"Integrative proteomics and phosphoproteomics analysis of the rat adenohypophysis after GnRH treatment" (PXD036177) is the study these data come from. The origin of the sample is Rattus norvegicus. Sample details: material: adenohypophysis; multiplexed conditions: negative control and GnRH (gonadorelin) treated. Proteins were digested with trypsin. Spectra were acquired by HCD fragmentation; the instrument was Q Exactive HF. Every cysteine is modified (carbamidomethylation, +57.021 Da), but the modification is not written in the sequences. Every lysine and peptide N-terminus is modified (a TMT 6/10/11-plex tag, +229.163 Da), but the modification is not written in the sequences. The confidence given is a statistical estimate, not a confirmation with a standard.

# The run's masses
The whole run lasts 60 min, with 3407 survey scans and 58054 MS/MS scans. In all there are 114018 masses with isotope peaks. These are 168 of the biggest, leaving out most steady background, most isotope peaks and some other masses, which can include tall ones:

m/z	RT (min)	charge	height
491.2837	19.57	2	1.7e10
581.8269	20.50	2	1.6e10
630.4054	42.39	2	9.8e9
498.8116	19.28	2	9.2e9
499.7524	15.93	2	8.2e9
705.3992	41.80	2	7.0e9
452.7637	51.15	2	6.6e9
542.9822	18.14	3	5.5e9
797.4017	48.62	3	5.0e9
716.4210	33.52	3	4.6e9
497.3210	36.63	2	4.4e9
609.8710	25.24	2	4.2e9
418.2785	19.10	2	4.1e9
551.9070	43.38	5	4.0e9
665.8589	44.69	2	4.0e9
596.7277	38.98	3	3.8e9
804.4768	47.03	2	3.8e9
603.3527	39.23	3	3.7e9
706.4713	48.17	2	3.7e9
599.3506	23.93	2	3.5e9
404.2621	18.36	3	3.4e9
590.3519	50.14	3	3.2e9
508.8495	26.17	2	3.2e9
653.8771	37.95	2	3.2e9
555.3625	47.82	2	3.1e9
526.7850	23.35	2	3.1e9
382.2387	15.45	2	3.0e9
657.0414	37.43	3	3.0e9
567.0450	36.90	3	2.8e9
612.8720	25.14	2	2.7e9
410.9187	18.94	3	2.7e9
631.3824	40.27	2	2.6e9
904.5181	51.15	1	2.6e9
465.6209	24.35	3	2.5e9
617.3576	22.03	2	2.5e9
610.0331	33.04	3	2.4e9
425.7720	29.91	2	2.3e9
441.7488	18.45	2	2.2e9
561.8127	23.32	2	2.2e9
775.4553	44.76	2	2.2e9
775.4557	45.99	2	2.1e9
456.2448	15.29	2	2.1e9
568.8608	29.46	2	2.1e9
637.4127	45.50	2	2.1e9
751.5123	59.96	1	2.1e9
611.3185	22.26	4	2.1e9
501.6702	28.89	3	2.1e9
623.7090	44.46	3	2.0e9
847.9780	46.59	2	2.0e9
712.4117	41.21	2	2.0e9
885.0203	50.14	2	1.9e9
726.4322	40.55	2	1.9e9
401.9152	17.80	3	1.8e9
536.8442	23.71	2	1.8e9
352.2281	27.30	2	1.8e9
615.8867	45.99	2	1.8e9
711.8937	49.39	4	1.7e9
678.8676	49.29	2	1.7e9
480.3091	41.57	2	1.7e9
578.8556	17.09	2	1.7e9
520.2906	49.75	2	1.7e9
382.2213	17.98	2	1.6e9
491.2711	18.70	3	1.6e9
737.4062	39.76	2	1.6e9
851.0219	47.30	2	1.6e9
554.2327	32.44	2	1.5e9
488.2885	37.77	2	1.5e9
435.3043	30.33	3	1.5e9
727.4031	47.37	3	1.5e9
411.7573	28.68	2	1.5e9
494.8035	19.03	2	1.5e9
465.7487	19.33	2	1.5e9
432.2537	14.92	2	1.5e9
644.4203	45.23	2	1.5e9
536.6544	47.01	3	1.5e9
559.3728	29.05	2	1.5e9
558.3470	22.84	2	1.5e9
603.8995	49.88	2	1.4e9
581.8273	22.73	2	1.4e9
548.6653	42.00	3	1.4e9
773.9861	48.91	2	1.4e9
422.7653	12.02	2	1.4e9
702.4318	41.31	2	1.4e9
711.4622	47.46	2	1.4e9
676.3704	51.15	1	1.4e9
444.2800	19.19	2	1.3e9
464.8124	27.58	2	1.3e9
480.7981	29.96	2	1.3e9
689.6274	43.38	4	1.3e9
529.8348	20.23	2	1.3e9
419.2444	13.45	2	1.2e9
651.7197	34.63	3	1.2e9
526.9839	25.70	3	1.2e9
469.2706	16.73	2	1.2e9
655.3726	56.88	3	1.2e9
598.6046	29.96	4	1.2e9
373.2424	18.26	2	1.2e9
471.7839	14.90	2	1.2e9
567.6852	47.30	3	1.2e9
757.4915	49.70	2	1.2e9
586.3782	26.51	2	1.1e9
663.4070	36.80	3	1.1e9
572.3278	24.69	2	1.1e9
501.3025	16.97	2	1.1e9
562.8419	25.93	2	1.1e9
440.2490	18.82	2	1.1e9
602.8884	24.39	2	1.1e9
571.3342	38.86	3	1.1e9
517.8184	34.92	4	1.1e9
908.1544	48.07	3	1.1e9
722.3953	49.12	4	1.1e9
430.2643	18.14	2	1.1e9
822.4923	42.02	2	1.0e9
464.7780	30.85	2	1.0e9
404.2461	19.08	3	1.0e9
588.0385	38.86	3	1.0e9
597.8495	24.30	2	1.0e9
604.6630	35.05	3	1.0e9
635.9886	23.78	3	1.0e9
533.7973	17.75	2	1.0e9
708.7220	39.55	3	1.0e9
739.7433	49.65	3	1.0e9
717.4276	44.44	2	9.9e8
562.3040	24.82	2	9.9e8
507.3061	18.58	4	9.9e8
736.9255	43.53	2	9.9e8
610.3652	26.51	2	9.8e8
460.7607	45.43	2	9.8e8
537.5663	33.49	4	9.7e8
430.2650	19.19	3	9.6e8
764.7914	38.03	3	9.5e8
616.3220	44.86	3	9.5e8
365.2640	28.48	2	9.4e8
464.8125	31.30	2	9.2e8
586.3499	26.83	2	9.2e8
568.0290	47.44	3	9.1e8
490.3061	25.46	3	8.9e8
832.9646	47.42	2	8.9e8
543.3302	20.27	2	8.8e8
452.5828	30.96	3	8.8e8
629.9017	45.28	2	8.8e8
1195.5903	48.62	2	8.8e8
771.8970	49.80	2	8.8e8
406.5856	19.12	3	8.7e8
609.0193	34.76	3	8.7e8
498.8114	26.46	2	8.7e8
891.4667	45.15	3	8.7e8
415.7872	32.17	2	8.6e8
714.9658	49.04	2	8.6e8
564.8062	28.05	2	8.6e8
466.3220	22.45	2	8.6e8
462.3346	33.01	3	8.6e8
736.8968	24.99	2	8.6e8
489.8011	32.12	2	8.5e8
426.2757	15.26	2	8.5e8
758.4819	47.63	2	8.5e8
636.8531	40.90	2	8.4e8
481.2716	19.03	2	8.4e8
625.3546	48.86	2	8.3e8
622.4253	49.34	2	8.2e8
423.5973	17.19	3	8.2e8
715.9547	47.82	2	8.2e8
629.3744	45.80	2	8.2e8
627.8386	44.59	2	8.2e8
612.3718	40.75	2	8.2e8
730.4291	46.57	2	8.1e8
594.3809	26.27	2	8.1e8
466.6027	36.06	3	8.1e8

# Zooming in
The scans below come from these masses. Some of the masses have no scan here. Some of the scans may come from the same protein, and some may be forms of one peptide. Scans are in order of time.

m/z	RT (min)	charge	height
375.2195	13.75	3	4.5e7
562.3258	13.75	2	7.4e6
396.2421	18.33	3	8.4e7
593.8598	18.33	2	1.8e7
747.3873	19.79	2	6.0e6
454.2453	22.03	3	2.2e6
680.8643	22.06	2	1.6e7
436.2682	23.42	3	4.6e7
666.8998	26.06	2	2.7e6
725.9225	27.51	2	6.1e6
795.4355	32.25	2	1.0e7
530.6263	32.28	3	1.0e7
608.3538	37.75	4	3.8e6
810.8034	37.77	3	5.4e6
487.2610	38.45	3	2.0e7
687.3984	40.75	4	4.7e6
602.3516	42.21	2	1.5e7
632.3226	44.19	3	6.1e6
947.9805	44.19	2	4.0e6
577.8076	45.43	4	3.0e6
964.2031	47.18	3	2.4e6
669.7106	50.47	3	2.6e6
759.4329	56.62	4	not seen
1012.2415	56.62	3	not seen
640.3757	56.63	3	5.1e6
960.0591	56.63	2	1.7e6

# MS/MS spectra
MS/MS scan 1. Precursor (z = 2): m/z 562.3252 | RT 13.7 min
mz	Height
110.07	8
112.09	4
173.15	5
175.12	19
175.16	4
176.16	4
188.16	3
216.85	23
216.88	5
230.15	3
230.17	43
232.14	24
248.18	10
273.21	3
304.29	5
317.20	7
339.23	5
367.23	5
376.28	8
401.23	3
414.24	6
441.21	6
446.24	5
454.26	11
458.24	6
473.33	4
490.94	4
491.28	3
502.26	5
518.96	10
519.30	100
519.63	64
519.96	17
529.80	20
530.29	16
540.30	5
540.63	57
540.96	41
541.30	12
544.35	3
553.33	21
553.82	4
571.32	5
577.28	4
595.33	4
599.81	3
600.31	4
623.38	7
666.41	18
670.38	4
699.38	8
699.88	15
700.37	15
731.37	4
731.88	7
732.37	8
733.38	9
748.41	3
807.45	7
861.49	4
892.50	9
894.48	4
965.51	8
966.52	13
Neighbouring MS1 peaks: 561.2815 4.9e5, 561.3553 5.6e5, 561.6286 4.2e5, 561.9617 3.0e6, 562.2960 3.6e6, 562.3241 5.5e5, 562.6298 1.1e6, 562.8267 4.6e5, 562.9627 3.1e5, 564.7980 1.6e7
Assignments: y1 175.12, y2 232.14, y4 458.24, y5 571.32, y6 670.38, y7 807.45, b1 317.20, b2 454.26, b3 553.33, b4 666.41, b6 892.50, y4-NH3 441.21, precursor-NH3^2 553.82, imm(H) 110.07, imm(R-NH3) 112.09, intact tag 230.17
Shortlist: {"SHVLPEGR": "99%"}

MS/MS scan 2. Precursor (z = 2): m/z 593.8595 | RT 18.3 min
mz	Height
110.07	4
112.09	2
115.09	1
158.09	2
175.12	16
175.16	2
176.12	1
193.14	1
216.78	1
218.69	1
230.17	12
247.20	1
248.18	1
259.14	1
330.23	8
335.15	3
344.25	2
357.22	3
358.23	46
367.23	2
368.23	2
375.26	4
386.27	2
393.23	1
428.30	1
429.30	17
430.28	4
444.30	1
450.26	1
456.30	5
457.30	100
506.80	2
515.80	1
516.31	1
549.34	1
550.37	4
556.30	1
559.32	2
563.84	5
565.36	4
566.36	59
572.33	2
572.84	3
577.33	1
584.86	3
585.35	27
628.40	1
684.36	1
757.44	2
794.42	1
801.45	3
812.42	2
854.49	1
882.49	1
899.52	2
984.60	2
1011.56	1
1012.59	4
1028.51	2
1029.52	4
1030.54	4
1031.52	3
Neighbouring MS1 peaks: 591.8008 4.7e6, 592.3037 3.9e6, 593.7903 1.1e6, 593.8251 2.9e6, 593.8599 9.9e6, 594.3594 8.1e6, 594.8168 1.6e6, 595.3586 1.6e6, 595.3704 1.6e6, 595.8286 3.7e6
Assignments: y1 175.12, y4 430.28, y5 559.32, y7 801.45, b1 386.27, b3 628.40, b4 757.44, b6 899.52, b6^2 450.26, b7 1012.59, b7^2 506.80, y1-NH3 158.09, b6-NH3 882.49, a7 984.60, precursor-H2O^2 584.86, precursor-NH3^2 585.35, imm(R-NH3) 112.09, intact tag 230.17
Shortlist: {"RLEEAALR": "98%"}

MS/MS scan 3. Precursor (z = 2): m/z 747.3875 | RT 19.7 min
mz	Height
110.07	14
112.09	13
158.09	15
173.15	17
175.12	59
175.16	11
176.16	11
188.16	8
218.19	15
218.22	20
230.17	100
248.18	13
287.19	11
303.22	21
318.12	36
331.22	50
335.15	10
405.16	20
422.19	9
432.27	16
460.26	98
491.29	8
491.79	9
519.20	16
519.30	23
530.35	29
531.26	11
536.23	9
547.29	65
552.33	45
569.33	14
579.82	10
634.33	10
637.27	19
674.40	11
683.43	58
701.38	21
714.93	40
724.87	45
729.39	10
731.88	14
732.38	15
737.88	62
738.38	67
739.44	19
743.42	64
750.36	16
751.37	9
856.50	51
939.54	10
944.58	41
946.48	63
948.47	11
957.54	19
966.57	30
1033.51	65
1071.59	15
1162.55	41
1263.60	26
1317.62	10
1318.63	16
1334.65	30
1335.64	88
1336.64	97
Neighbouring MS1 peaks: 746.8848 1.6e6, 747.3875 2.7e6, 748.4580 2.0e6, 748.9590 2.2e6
Assignments: y1 175.12, y2 335.15, y3 422.19, y4 536.23, y5 637.27, y6 750.36, y8 946.48, y9 1033.51, y10 1162.55, b1 331.22, b2 460.26, b3 547.29, b5 743.42, b6 856.50, b7 957.54, b8 1071.59, y1-NH3 158.09, y2-NH3 318.12, y3-NH3 405.16, y4-NH3 519.20, b7-H2O 939.54, a1 303.22, a2 432.27, a3 519.30, precursor-H2O^2 737.88, imm(R-NH3) 112.09, intact tag 230.17, precursor-H2O^2 iso1 738.38
Shortlist: {"TESPVLTNSCR selected as M+1": "99%"}

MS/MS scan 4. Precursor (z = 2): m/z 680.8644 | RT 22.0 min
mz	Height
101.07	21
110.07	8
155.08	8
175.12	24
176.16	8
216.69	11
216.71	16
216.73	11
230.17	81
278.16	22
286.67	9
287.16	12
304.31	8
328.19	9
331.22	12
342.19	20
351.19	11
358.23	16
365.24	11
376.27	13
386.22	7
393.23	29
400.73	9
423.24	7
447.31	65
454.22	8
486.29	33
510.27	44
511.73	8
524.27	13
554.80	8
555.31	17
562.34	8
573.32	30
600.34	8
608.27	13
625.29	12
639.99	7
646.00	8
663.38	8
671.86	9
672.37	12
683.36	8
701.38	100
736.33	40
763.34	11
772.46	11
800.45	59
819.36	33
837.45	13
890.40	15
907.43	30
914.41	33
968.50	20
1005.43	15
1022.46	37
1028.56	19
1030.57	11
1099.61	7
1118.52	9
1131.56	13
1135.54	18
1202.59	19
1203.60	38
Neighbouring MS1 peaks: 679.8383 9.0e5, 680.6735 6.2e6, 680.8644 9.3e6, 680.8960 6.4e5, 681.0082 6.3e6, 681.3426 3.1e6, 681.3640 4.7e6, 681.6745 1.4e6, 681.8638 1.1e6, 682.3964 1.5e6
Assignments: y1 376.27, y2 447.31, y3 562.34, y4 663.38, y6 837.45, y7 968.50, b1 393.23, b2 524.27, b6 914.41, a1 365.24, precursor-H2O^2 671.86, intact tag 230.17, precursor-H2O^2 iso1 672.37
Shortlist: {"YMSSTDAK": "99%"}

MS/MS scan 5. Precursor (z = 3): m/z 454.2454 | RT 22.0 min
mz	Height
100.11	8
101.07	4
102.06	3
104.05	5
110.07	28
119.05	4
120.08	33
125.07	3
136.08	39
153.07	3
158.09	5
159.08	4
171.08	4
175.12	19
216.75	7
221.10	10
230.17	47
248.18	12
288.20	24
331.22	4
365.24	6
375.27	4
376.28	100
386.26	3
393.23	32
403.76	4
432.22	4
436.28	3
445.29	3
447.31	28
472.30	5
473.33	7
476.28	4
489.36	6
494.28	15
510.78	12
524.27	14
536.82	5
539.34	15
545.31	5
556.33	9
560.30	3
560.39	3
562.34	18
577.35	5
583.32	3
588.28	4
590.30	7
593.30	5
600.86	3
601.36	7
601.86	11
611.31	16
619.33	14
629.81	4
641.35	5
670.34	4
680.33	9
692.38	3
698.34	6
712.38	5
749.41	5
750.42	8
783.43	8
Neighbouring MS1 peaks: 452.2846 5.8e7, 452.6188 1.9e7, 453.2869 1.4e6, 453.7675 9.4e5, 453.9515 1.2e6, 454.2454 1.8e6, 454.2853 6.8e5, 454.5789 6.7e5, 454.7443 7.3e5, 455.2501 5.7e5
Same neutral mass as scan 4, at another charge and at about the same time. The peaks in common include that scan's b1, b2, y1, y2 and y3.
Assignments: y1 376.28, y2 447.31, y3 562.34, y5 750.42, b1 393.23, b2 524.27, b3 611.31, b4 698.34, y3-NH3 545.31, b3-H2O 593.30, b4-H2O 680.33, a1 365.24, a3 583.32, a4 670.34, imm(M) 104.05, imm(Y) 136.08, intact tag 230.17
Shortlist: {"YMSSTDAK": "99%"}

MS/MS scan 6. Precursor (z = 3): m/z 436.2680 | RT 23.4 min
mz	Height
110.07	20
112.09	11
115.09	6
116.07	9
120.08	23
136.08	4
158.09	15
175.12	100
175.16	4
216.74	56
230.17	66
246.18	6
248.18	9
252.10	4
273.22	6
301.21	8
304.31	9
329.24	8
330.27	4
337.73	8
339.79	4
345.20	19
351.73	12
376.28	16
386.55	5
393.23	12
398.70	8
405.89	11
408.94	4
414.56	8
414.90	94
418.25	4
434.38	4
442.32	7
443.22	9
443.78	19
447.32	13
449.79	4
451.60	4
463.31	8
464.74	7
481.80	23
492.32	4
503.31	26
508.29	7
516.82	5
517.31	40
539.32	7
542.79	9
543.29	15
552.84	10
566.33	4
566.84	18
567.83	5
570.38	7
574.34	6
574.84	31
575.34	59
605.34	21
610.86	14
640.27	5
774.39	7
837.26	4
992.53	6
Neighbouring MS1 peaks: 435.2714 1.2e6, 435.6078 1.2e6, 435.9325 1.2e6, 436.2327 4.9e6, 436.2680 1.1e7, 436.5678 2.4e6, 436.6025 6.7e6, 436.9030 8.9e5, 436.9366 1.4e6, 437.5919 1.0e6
Assignments: y1 175.12, y4 508.29, y5 605.34, y6^2 481.80, b1 345.20, b2^2 351.73, b4^2 443.78, b5^2 517.31, b6^2 566.84, y1-NH3 158.09, imm(R-NH3) 112.09, imm(F) 120.08, intact tag 230.17
Shortlist: {"DKPSFVR": "99%"}

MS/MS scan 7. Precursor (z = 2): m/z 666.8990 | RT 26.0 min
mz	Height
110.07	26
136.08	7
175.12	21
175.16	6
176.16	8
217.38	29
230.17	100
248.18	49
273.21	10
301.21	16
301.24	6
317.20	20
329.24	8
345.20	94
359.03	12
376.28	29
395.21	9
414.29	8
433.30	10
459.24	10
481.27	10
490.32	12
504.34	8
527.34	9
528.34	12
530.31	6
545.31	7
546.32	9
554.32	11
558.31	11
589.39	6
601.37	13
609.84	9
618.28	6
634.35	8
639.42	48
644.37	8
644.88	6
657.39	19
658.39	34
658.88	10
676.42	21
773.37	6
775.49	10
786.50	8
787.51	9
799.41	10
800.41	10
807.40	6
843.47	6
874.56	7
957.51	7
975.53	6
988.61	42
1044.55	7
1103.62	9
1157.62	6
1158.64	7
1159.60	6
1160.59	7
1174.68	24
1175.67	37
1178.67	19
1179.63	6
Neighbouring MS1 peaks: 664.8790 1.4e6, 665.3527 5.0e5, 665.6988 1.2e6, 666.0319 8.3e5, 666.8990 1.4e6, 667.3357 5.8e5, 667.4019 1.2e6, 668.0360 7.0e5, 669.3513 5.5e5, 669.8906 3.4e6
Assignments: y1 376.28, y2 490.32, y3 589.39, y4 676.42, y5 775.49, y6 874.56, y7 988.61, b1 345.20, b2 459.24, b3 558.31, b6 843.47, a1 317.20, a3 530.31, precursor-NH3^2 658.39, intact tag 230.17
Shortlist: {"N[+0.9840]NVVSVNK": "98%"}

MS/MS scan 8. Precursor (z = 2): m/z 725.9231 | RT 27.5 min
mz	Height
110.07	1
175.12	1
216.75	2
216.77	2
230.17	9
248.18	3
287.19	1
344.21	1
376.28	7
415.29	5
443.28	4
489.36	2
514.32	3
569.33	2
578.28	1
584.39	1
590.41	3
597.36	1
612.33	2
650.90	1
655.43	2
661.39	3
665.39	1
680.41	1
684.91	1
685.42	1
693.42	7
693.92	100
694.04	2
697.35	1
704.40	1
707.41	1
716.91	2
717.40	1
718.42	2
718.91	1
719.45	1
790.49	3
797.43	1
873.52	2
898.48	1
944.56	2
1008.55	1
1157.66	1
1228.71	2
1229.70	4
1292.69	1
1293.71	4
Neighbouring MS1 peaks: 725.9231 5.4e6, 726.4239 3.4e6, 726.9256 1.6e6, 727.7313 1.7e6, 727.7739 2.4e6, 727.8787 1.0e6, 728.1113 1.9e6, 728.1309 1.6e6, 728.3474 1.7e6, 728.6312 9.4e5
Assignments: y1 376.28, y2 489.36, y3 590.41, y4 719.45, y5 790.49, y7 1008.55, b1 287.19, b2 344.21, b3 443.28, b4 514.32, y6-CH4SO 873.52, y7-CH4SO 944.56, b5-CH4SO 597.36, b7-CH4SO 797.43, a3 415.29, precursor-CH4SO^2 693.92, precursor-H2O^2 716.91, precursor-NH3^2 717.40, intact tag 230.17
Shortlist: {"GGVAM[+15.9949]AETLK": "99%"}

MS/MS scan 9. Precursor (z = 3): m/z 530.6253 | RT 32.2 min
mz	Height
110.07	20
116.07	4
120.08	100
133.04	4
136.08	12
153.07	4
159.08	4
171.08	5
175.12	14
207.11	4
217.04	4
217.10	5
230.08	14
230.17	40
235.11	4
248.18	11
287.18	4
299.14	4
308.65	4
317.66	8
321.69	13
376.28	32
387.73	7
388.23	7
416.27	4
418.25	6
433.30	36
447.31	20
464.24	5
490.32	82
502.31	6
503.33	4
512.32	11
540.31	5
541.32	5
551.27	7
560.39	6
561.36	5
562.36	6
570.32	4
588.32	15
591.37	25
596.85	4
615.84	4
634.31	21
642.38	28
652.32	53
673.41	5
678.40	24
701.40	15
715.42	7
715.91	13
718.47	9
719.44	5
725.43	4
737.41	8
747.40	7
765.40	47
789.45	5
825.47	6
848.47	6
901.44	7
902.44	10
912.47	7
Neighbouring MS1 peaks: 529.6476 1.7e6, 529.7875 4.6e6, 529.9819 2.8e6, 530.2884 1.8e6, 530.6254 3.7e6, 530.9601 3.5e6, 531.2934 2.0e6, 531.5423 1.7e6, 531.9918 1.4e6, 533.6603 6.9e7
Assignments: y1 376.28, y2 433.30, y3 490.32, y4 591.37, y5 678.40, y6 825.47, b2 464.24, b3 551.27, b4 652.32, b5 765.40, b6 912.47, y2-NH3 416.27, y4-H2O^2 287.18, b4-CH4SO 588.32, b4-H2O 634.31, b5-CH4SO 701.40, b5-H2O 747.40, b6-CH4SO 848.47, a5 737.41, int TG 159.08, int FS-CO 207.11, int FS-H2O 217.10, int FS 235.11, imm(F) 120.08, intact tag 230.17
Shortlist: {"M[+15.9949]SSTIFSTGGK": "99%"}

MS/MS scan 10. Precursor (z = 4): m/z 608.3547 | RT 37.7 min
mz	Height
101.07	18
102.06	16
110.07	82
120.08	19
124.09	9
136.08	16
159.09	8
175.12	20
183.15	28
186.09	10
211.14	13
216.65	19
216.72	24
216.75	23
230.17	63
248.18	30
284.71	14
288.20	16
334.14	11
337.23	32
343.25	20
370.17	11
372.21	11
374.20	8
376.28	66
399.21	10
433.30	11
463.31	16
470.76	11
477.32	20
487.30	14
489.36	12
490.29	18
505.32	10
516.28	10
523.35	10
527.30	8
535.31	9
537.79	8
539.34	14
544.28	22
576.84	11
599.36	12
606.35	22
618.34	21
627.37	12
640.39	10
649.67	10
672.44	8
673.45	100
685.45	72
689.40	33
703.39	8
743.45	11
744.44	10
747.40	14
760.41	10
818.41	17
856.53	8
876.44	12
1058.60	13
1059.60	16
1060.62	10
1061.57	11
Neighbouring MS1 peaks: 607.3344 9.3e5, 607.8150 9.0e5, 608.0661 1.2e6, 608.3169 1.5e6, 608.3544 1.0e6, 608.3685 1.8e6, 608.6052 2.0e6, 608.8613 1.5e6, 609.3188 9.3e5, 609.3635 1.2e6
Assignments: y1 376.28, y2 477.32, y4 689.40, y8^2 685.45, b1 343.25, b2 490.29, b3 618.34, b4 747.40, b5 876.44, imm(Q) 101.07, imm(E) 102.06, intact tag 230.17
Shortlist: {"IM[+15.9949]QEEGQPLKLPDTK": "99%"}

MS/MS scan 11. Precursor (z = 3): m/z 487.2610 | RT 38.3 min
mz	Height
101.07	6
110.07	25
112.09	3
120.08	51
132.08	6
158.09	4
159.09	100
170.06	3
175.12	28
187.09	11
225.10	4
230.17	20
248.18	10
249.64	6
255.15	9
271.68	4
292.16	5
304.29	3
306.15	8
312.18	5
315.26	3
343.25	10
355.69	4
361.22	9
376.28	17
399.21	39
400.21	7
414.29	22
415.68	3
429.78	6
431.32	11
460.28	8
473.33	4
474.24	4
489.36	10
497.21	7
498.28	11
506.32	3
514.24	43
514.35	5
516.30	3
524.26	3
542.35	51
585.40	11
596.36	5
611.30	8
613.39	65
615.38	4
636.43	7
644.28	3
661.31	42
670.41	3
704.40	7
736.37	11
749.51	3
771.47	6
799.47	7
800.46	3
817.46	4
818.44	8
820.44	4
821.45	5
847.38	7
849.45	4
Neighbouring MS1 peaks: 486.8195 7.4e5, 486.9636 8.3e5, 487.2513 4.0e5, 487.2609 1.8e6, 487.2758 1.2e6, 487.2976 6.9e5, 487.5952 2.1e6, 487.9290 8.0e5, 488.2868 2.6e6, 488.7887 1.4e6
Assignments: y1 175.12, y2 312.18, y3 399.21, y4 514.24, y5 661.31, y6 847.38, b1 343.25, b2 414.29, b3 542.35, b4 613.39, b5 799.47, y1-NH3 158.09, y4-NH3 497.21, y5-NH3 644.28, y6-NH3^2 415.68, b4-NH3 596.36, a1 315.26, a3 514.35, a4 585.40, a5 771.47, int SH 225.10, imm(Q) 101.07, imm(H) 110.07, imm(R-NH3) 112.09, imm(F) 120.08, imm(W) 159.09, intact tag 230.17
Shortlist: {"LAQAWFN[+0.9840]SHR": "99%"}

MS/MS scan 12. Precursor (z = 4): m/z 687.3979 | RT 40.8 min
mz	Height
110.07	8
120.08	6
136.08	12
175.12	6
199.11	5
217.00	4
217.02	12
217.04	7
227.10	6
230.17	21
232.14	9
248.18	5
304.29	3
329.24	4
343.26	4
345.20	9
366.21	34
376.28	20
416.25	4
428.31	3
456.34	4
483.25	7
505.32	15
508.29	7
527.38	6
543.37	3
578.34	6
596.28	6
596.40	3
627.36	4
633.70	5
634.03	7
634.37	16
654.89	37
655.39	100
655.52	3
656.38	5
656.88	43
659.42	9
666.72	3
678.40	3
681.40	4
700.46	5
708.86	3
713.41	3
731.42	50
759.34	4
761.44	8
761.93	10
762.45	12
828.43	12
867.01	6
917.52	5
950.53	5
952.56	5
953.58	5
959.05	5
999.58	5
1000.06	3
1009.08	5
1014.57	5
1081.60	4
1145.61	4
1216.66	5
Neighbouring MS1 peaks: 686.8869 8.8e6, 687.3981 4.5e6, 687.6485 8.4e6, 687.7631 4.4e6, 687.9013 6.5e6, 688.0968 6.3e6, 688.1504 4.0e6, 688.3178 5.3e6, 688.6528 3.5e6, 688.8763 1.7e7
Assignments: y1 376.28, y2 505.32, y3 634.37, y4 731.42, y4^2 366.21, y6 917.52, y7 1014.57, b1 345.20, b5 713.41, b6 828.43, b7^2 483.25, b10^2 761.93, b10^3 508.29, b12^2 867.01, b12^3 578.34, b14^2 959.05, y14-NH3^2 1009.08, b14-NH3^2 950.53, b15-H2O^2 999.58, b15-NH3^2 1000.06, imm(H) 110.07, intact tag 230.17
Shortlist: {"DPLSAN[+0.9840]HSLKPLPSVPEEK": "95%"}

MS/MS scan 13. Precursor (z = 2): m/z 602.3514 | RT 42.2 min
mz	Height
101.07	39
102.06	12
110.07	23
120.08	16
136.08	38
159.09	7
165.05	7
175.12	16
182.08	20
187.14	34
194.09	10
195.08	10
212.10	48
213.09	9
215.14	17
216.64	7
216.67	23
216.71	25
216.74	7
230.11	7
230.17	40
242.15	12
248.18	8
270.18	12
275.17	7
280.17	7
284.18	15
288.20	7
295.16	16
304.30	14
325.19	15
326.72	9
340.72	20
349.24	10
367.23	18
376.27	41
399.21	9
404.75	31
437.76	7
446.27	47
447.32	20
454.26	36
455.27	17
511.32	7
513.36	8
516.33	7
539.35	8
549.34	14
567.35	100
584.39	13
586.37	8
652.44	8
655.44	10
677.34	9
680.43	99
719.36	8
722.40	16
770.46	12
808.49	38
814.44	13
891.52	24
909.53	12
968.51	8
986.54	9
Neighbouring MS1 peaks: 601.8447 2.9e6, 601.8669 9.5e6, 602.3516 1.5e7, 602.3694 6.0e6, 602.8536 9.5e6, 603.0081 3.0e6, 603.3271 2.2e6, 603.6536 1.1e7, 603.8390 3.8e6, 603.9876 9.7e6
Assignments: y1 182.08, y2 295.16, b1 367.23, b2 454.26, b3 567.35, b4 680.43, b4^2 340.72, b5 808.49, b5^2 404.75, b6 909.53, b6^2 455.27, b3-H2O 549.34, b6-H2O 891.52, b6-H2O^2 446.27, a3 539.35, a4 652.44, int TL-CO 187.14, int QT-H2O 212.10, int TL 215.14, int QT 230.11, int LQ 242.15, imm(Q) 101.07, imm(H) 110.07, imm(Y) 136.08, intact tag 230.17
Shortlist: {"HSLLQTLY": "99%"}

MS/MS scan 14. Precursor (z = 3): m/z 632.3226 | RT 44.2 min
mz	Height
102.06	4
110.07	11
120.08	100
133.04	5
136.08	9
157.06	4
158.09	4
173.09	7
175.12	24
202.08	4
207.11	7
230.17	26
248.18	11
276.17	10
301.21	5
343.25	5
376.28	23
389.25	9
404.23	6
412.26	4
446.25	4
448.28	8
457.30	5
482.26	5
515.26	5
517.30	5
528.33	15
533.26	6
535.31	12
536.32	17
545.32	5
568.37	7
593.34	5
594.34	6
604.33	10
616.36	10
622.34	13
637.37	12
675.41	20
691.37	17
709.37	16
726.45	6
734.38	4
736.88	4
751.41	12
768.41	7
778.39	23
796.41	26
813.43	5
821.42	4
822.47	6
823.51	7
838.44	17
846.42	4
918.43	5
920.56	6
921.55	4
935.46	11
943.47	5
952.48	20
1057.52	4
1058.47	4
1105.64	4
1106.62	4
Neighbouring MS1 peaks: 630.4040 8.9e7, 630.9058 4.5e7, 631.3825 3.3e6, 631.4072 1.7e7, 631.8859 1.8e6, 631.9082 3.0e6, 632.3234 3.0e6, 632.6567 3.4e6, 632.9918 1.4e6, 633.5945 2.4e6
Assignments: y1 175.12, y2 276.17, y3 389.25, y4 536.32, y5 637.37, y6 751.41, y7 838.44, y8 952.48, b1 301.21, b2 448.28, b3 535.31, b4 622.34, b5 709.37, b6 796.41, b7 943.47, b8 1057.52, y1-NH3 158.09, y6-NH3 734.38, y7-NH3 821.42, y8-NH3 935.46, b3-H2O 517.30, b4-H2O 604.33, b5-H2O 691.37, b6-H2O 778.39, a4 594.34, a6 768.41, int NS 202.08, imm(F) 120.08, intact tag 230.17
Shortlist: {"AFSSSSFNSNTFLTR": "99%"}

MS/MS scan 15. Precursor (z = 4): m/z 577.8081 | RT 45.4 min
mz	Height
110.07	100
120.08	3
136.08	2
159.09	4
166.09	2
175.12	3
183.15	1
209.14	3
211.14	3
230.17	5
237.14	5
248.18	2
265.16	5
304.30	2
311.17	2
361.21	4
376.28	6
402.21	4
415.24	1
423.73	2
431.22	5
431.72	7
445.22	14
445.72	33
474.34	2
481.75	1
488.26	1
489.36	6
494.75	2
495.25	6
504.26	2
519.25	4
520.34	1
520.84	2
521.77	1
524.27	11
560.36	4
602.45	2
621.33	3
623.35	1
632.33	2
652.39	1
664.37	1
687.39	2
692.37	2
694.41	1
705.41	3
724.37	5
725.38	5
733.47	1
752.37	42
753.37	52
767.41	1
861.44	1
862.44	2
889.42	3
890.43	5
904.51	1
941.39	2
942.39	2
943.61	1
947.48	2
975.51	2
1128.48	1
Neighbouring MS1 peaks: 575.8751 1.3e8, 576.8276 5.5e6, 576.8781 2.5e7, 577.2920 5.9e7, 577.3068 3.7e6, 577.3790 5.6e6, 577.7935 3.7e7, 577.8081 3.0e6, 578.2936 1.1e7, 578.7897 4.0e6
Assignments: y1 175.12, y5 652.39, y8 975.51, y8^2 488.26, b2 519.25, b3 632.33, imm(H) 110.07, imm(F) 120.08, intact tag 230.17
Shortlist: {"ECLQALEFLHAN[+0.9840]QVIHR": "25%"}

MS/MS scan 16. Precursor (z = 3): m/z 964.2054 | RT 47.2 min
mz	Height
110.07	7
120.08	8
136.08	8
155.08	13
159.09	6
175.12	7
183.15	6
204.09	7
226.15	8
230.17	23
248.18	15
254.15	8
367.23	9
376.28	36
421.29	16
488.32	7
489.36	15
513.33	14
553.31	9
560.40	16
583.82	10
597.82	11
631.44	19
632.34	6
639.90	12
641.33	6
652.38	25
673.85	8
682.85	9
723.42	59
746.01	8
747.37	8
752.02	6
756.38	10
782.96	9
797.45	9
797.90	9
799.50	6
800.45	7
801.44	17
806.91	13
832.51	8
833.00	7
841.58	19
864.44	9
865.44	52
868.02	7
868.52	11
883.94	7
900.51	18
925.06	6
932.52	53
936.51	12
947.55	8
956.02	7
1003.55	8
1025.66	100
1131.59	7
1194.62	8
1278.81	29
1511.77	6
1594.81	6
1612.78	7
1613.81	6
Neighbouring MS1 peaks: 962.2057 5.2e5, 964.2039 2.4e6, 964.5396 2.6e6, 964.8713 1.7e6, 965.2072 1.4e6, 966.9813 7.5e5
Assignments: y1 376.28, y2 489.36, y3 560.40, y4 631.44, y6 841.58, y6^2 421.29, y8 1025.66, y8^2 513.33, y11 1278.81, y11^2 639.90, b1 367.23, b2 553.31, b3 652.38, b4 723.42, b9 1194.62, b9^2 597.82, b10^2 641.33, b12 1511.77, b12^2 756.38, b13 1612.78, b13^2 806.91, b15^2 883.94, b10-H2O^2 632.34, b11-H2O^2 682.85, b12-H2O^2 747.37, b13-H2O 1594.81, b13-H2O^2 797.90, int PG 155.08, int PGV 254.15, imm(H) 110.07, imm(Y) 136.08, imm(W) 159.09, intact tag 230.17
Shortlist: {"HWVAPGGPYSTETPGVPSPIAALK": "99%"}

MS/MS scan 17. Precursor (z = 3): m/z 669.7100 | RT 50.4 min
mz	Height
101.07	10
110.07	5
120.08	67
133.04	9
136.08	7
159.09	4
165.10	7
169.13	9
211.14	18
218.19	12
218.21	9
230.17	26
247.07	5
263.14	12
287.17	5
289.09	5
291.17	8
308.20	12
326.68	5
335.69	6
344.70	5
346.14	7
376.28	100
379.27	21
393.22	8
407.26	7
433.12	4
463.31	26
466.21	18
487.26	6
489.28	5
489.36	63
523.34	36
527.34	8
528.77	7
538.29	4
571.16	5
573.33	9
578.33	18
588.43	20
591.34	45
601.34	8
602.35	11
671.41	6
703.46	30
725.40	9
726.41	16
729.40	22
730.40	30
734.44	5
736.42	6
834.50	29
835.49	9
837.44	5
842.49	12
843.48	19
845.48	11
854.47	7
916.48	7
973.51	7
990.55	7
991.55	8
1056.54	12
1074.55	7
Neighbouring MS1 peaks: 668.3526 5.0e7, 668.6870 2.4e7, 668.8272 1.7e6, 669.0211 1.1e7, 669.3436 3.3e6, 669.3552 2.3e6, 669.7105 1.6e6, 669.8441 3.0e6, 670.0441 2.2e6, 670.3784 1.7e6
Assignments: y1 376.28, y2 489.36, y3 588.43, y4 703.46, y5 834.50, b3 591.34, b6 916.48, b7 973.51, b8 1074.55, b3-CH4SO 527.34, b3-H2O 573.33, b8-H2O 1056.54, int VMD 346.14, intact tag 230.17
Shortlist: {"M[+15.9949]LTPPMGTVMDVLK": "99%"}

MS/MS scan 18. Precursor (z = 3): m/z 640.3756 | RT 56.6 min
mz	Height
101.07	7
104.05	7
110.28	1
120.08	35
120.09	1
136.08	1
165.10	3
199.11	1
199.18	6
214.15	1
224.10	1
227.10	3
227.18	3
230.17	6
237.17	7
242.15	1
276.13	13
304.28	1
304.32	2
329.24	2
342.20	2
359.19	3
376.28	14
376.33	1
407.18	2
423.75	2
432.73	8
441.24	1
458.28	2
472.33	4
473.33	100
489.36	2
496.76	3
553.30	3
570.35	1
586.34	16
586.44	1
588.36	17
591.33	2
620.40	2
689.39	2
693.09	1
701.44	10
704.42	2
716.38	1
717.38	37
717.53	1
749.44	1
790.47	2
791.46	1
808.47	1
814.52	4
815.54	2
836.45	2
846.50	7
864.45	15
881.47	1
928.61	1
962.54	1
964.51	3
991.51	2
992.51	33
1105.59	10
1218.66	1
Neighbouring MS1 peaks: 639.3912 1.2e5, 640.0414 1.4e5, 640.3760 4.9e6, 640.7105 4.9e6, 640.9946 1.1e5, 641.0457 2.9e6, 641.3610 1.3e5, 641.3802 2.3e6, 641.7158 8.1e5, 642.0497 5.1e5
Assignments: y1 376.28, y2 473.33, y2^2 237.17, y3 588.36, y4 701.44, y5 814.52, b1 329.24, b2 458.28, b3 586.34, b4 717.38, b5 864.45, b6 992.51, b7 1105.59, y3-H2O 570.35, a5 836.45, a6 964.51, int IL-CO 199.18, int QI-CO 214.15, int IL 227.18, int QI 242.15, int FQ 276.13, int LLD 342.20, int QMF 407.18, imm(Q) 101.07, imm(M) 104.05, imm(F) 120.08, intact tag 230.17
Shortlist: {"VEQMFQILLDPK": "99%"}

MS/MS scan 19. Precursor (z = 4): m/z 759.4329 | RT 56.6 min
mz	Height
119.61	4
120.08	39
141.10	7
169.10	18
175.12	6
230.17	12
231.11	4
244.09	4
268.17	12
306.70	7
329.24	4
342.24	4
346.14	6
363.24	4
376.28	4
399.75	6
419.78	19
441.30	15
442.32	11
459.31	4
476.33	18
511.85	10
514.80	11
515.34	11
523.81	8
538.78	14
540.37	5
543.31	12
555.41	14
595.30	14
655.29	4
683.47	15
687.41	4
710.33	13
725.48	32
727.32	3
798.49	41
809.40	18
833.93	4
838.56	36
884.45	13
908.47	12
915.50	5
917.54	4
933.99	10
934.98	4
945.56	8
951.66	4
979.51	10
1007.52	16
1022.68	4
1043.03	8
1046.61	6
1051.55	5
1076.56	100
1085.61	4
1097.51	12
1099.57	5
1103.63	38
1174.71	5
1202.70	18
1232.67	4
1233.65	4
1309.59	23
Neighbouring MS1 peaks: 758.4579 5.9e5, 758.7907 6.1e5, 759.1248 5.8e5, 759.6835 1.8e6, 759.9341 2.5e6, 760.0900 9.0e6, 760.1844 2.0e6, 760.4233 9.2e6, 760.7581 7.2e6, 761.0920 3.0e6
Assignments: y1 175.12, y6 727.32, y10 1097.51, b3 515.34, b5 725.48, b6 838.56, b7 951.66, b8 1022.68, imm(F) 120.08, intact tag 230.17
Shortlist: {"TLAPLLLAFVTKPNGALESCSFAR": "90%"}
Likely also present: VILQDFTGVPAVVDFAAMR, 3+, precursor 760.09. Ions: b3 555.41, y5 595.30, b4 683.47, y6 710.33, b5 798.49, y7 809.40, y8 908.47, b6 945.56, y9 979.51, b7 1046.61, y10 1076.56, b8 1103.63, b9 1202.70

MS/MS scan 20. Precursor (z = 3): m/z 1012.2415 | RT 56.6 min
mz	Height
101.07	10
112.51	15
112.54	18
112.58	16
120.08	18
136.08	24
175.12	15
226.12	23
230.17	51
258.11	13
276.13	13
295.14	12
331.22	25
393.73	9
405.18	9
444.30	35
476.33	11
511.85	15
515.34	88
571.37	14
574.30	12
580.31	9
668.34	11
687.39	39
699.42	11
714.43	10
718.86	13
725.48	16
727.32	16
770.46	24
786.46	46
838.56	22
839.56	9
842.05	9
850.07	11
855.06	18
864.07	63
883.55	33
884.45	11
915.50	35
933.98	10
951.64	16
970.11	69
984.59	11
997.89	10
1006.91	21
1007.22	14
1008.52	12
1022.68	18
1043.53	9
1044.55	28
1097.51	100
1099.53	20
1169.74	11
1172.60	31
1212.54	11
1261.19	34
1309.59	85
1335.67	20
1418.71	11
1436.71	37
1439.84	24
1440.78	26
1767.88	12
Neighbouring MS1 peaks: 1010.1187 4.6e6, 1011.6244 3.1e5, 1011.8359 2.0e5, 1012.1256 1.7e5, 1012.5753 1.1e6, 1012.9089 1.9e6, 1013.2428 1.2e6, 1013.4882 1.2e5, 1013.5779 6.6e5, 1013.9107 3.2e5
The same neutral mass as scan 19, in a different charge state and at about the same time. Recurring here: that scan's b3, b5, b6, b7, b8, y1, y6 and y10.
Assignments: y1 175.12, y6 727.32, y10 1097.51, b1 331.22, b2 444.30, b3 515.34, b5 725.48, b6 838.56, b7 951.64, b8 1022.68, b9 1169.74, b12^2 864.07, b12-H2O^2 855.06, imm(F) 120.08, intact tag 230.17
Shortlist: {"TLAPLLLAFVTKPNGALESCSFAR": "99%"}

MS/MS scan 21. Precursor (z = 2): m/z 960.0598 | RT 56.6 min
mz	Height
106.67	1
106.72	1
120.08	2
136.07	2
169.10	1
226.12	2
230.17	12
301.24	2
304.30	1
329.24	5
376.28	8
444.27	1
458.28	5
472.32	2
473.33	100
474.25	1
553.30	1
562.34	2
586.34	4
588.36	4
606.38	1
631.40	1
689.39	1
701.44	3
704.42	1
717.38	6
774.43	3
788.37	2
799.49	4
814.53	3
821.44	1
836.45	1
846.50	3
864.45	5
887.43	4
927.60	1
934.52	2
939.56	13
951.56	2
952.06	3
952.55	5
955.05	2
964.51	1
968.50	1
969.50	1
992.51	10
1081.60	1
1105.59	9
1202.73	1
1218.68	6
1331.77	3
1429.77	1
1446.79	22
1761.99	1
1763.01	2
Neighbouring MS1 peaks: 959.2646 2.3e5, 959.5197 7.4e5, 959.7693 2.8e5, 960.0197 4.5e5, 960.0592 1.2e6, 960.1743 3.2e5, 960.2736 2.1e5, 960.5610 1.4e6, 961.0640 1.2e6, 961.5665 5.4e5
Same neutral mass as scan 18, in a different charge state and at about the same time. Shared peaks include scan 18's b5, b6, b7, y1, y2, y3, y4 and y5.
Assignments: y1 376.28, y2 473.33, y3 588.36, y4 701.44, y5 814.53, y6 927.60, y8 1202.73, b1 329.24, b2 458.28, b3 586.34, b4 717.38, b5 864.45, b6 992.51, b7 1105.59, b8 1218.68, b9 1331.77, b10 1446.79, b10-NH3 1429.77, a1 301.24, a4 689.39, a5 836.45, a6 964.51, imm(F) 120.08, intact tag 230.17
Shortlist: {"VEQMFQILLDPK": "99%"}

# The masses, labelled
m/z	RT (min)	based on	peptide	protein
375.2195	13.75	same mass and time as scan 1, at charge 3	SHVLPEGR	Irf2bp1
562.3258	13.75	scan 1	SHVLPEGR	Irf2bp1
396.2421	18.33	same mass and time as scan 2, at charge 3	RLEEAALR	Ccdc47
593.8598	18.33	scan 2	RLEEAALR	Ccdc47
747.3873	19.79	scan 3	TESPVLTNSCR selected as M+1	Unc45a
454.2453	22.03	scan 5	YMSSTDAK	Unc45a
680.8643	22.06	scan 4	YMSSTDAK	Unc45a
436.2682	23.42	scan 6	DKPSFVR	Unc45a
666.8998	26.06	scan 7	N[+0.9840]NVVSVNK	Tgfbi
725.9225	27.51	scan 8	GGVAM[+15.9949]AETLK	Rangap1
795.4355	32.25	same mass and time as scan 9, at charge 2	M[+15.9949]SSTIFSTGGK	Pak2
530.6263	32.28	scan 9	M[+15.9949]SSTIFSTGGK	Pak2
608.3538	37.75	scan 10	IM[+15.9949]QEEGQPLKLPDTK	Ccdc47
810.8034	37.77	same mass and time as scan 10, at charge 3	IM[+15.9949]QEEGQPLKLPDTK	Ccdc47
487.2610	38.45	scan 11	LAQAWFN[+0.9840]SHR	Ccdc47
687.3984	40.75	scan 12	DPLSAN[+0.9840]HSLKPLPSVPEEK	Pak2
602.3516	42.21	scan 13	HSLLQTLY	Rangap1
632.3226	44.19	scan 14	AFSSSSFNSNTFLTR	Rangap1
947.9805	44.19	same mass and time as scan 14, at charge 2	AFSSSSFNSNTFLTR	Rangap1
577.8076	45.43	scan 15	ECLQALEFLHAN[+0.9840]QVIHR (only a guess)	Pak2, if the peptide is right
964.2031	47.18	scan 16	HWVAPGGPYSTETPGVPSPIAALK	Irf2bp1
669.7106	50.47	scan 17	M[+15.9949]LTPPMGTVMDVLK	Tgfbi
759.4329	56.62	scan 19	TLAPLLLAFVTKPNGALESCSFAR	Rangap1
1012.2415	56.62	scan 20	TLAPLLLAFVTKPNGALESCSFAR	Rangap1
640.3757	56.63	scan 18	VEQMFQILLDPK	Unc45a
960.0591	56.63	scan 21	VEQMFQILLDPK	Unc45a

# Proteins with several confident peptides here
- Scans 1 and 16: 2 peptides of Interferon regulatory factor 2 binding protein 1 (Irf2bp1, D4AAZ8). These scans cover residues 58-65 and 404-427 of its 584 residues.
- Scans 2, 10 and 11: 3 peptides of PAT complex subunit CCDC47 (Ccdc47, Q5U2X6). These scans cover residues 163-172, 342-356 and 455-462 of its 483 residues.
- Scans 3, 4, 5, 6, 18 and 21: 4 peptides of Protein unc-45 homolog A (Unc45a, Q32PZ3). These scans cover residues 145-164, 627-633 and 654-664 of its 944 residues.
- Scans 7 and 17: 2 peptides of Transforming growth factor-beta-induced protein ig-h3 (Tgfbi, D4A8G5). These scans cover residues 497-510 and 603-610 of its 685 residues.
- Scans 8, 13, 14, 19 and 20: 4 peptides of Ran GTPase-activating protein 1 (Rangap1, A0A0G2K5R3). These scans cover residues 300-309, 548-562 and 601-632 of its 634 residues.
- Scans 9 and 12: 2 peptides of Serine/threonine-protein kinase PAK 2 (Pak2, Q64303). These scans cover residues 18-47 of its 524 residues. Scan 15 may belong here too.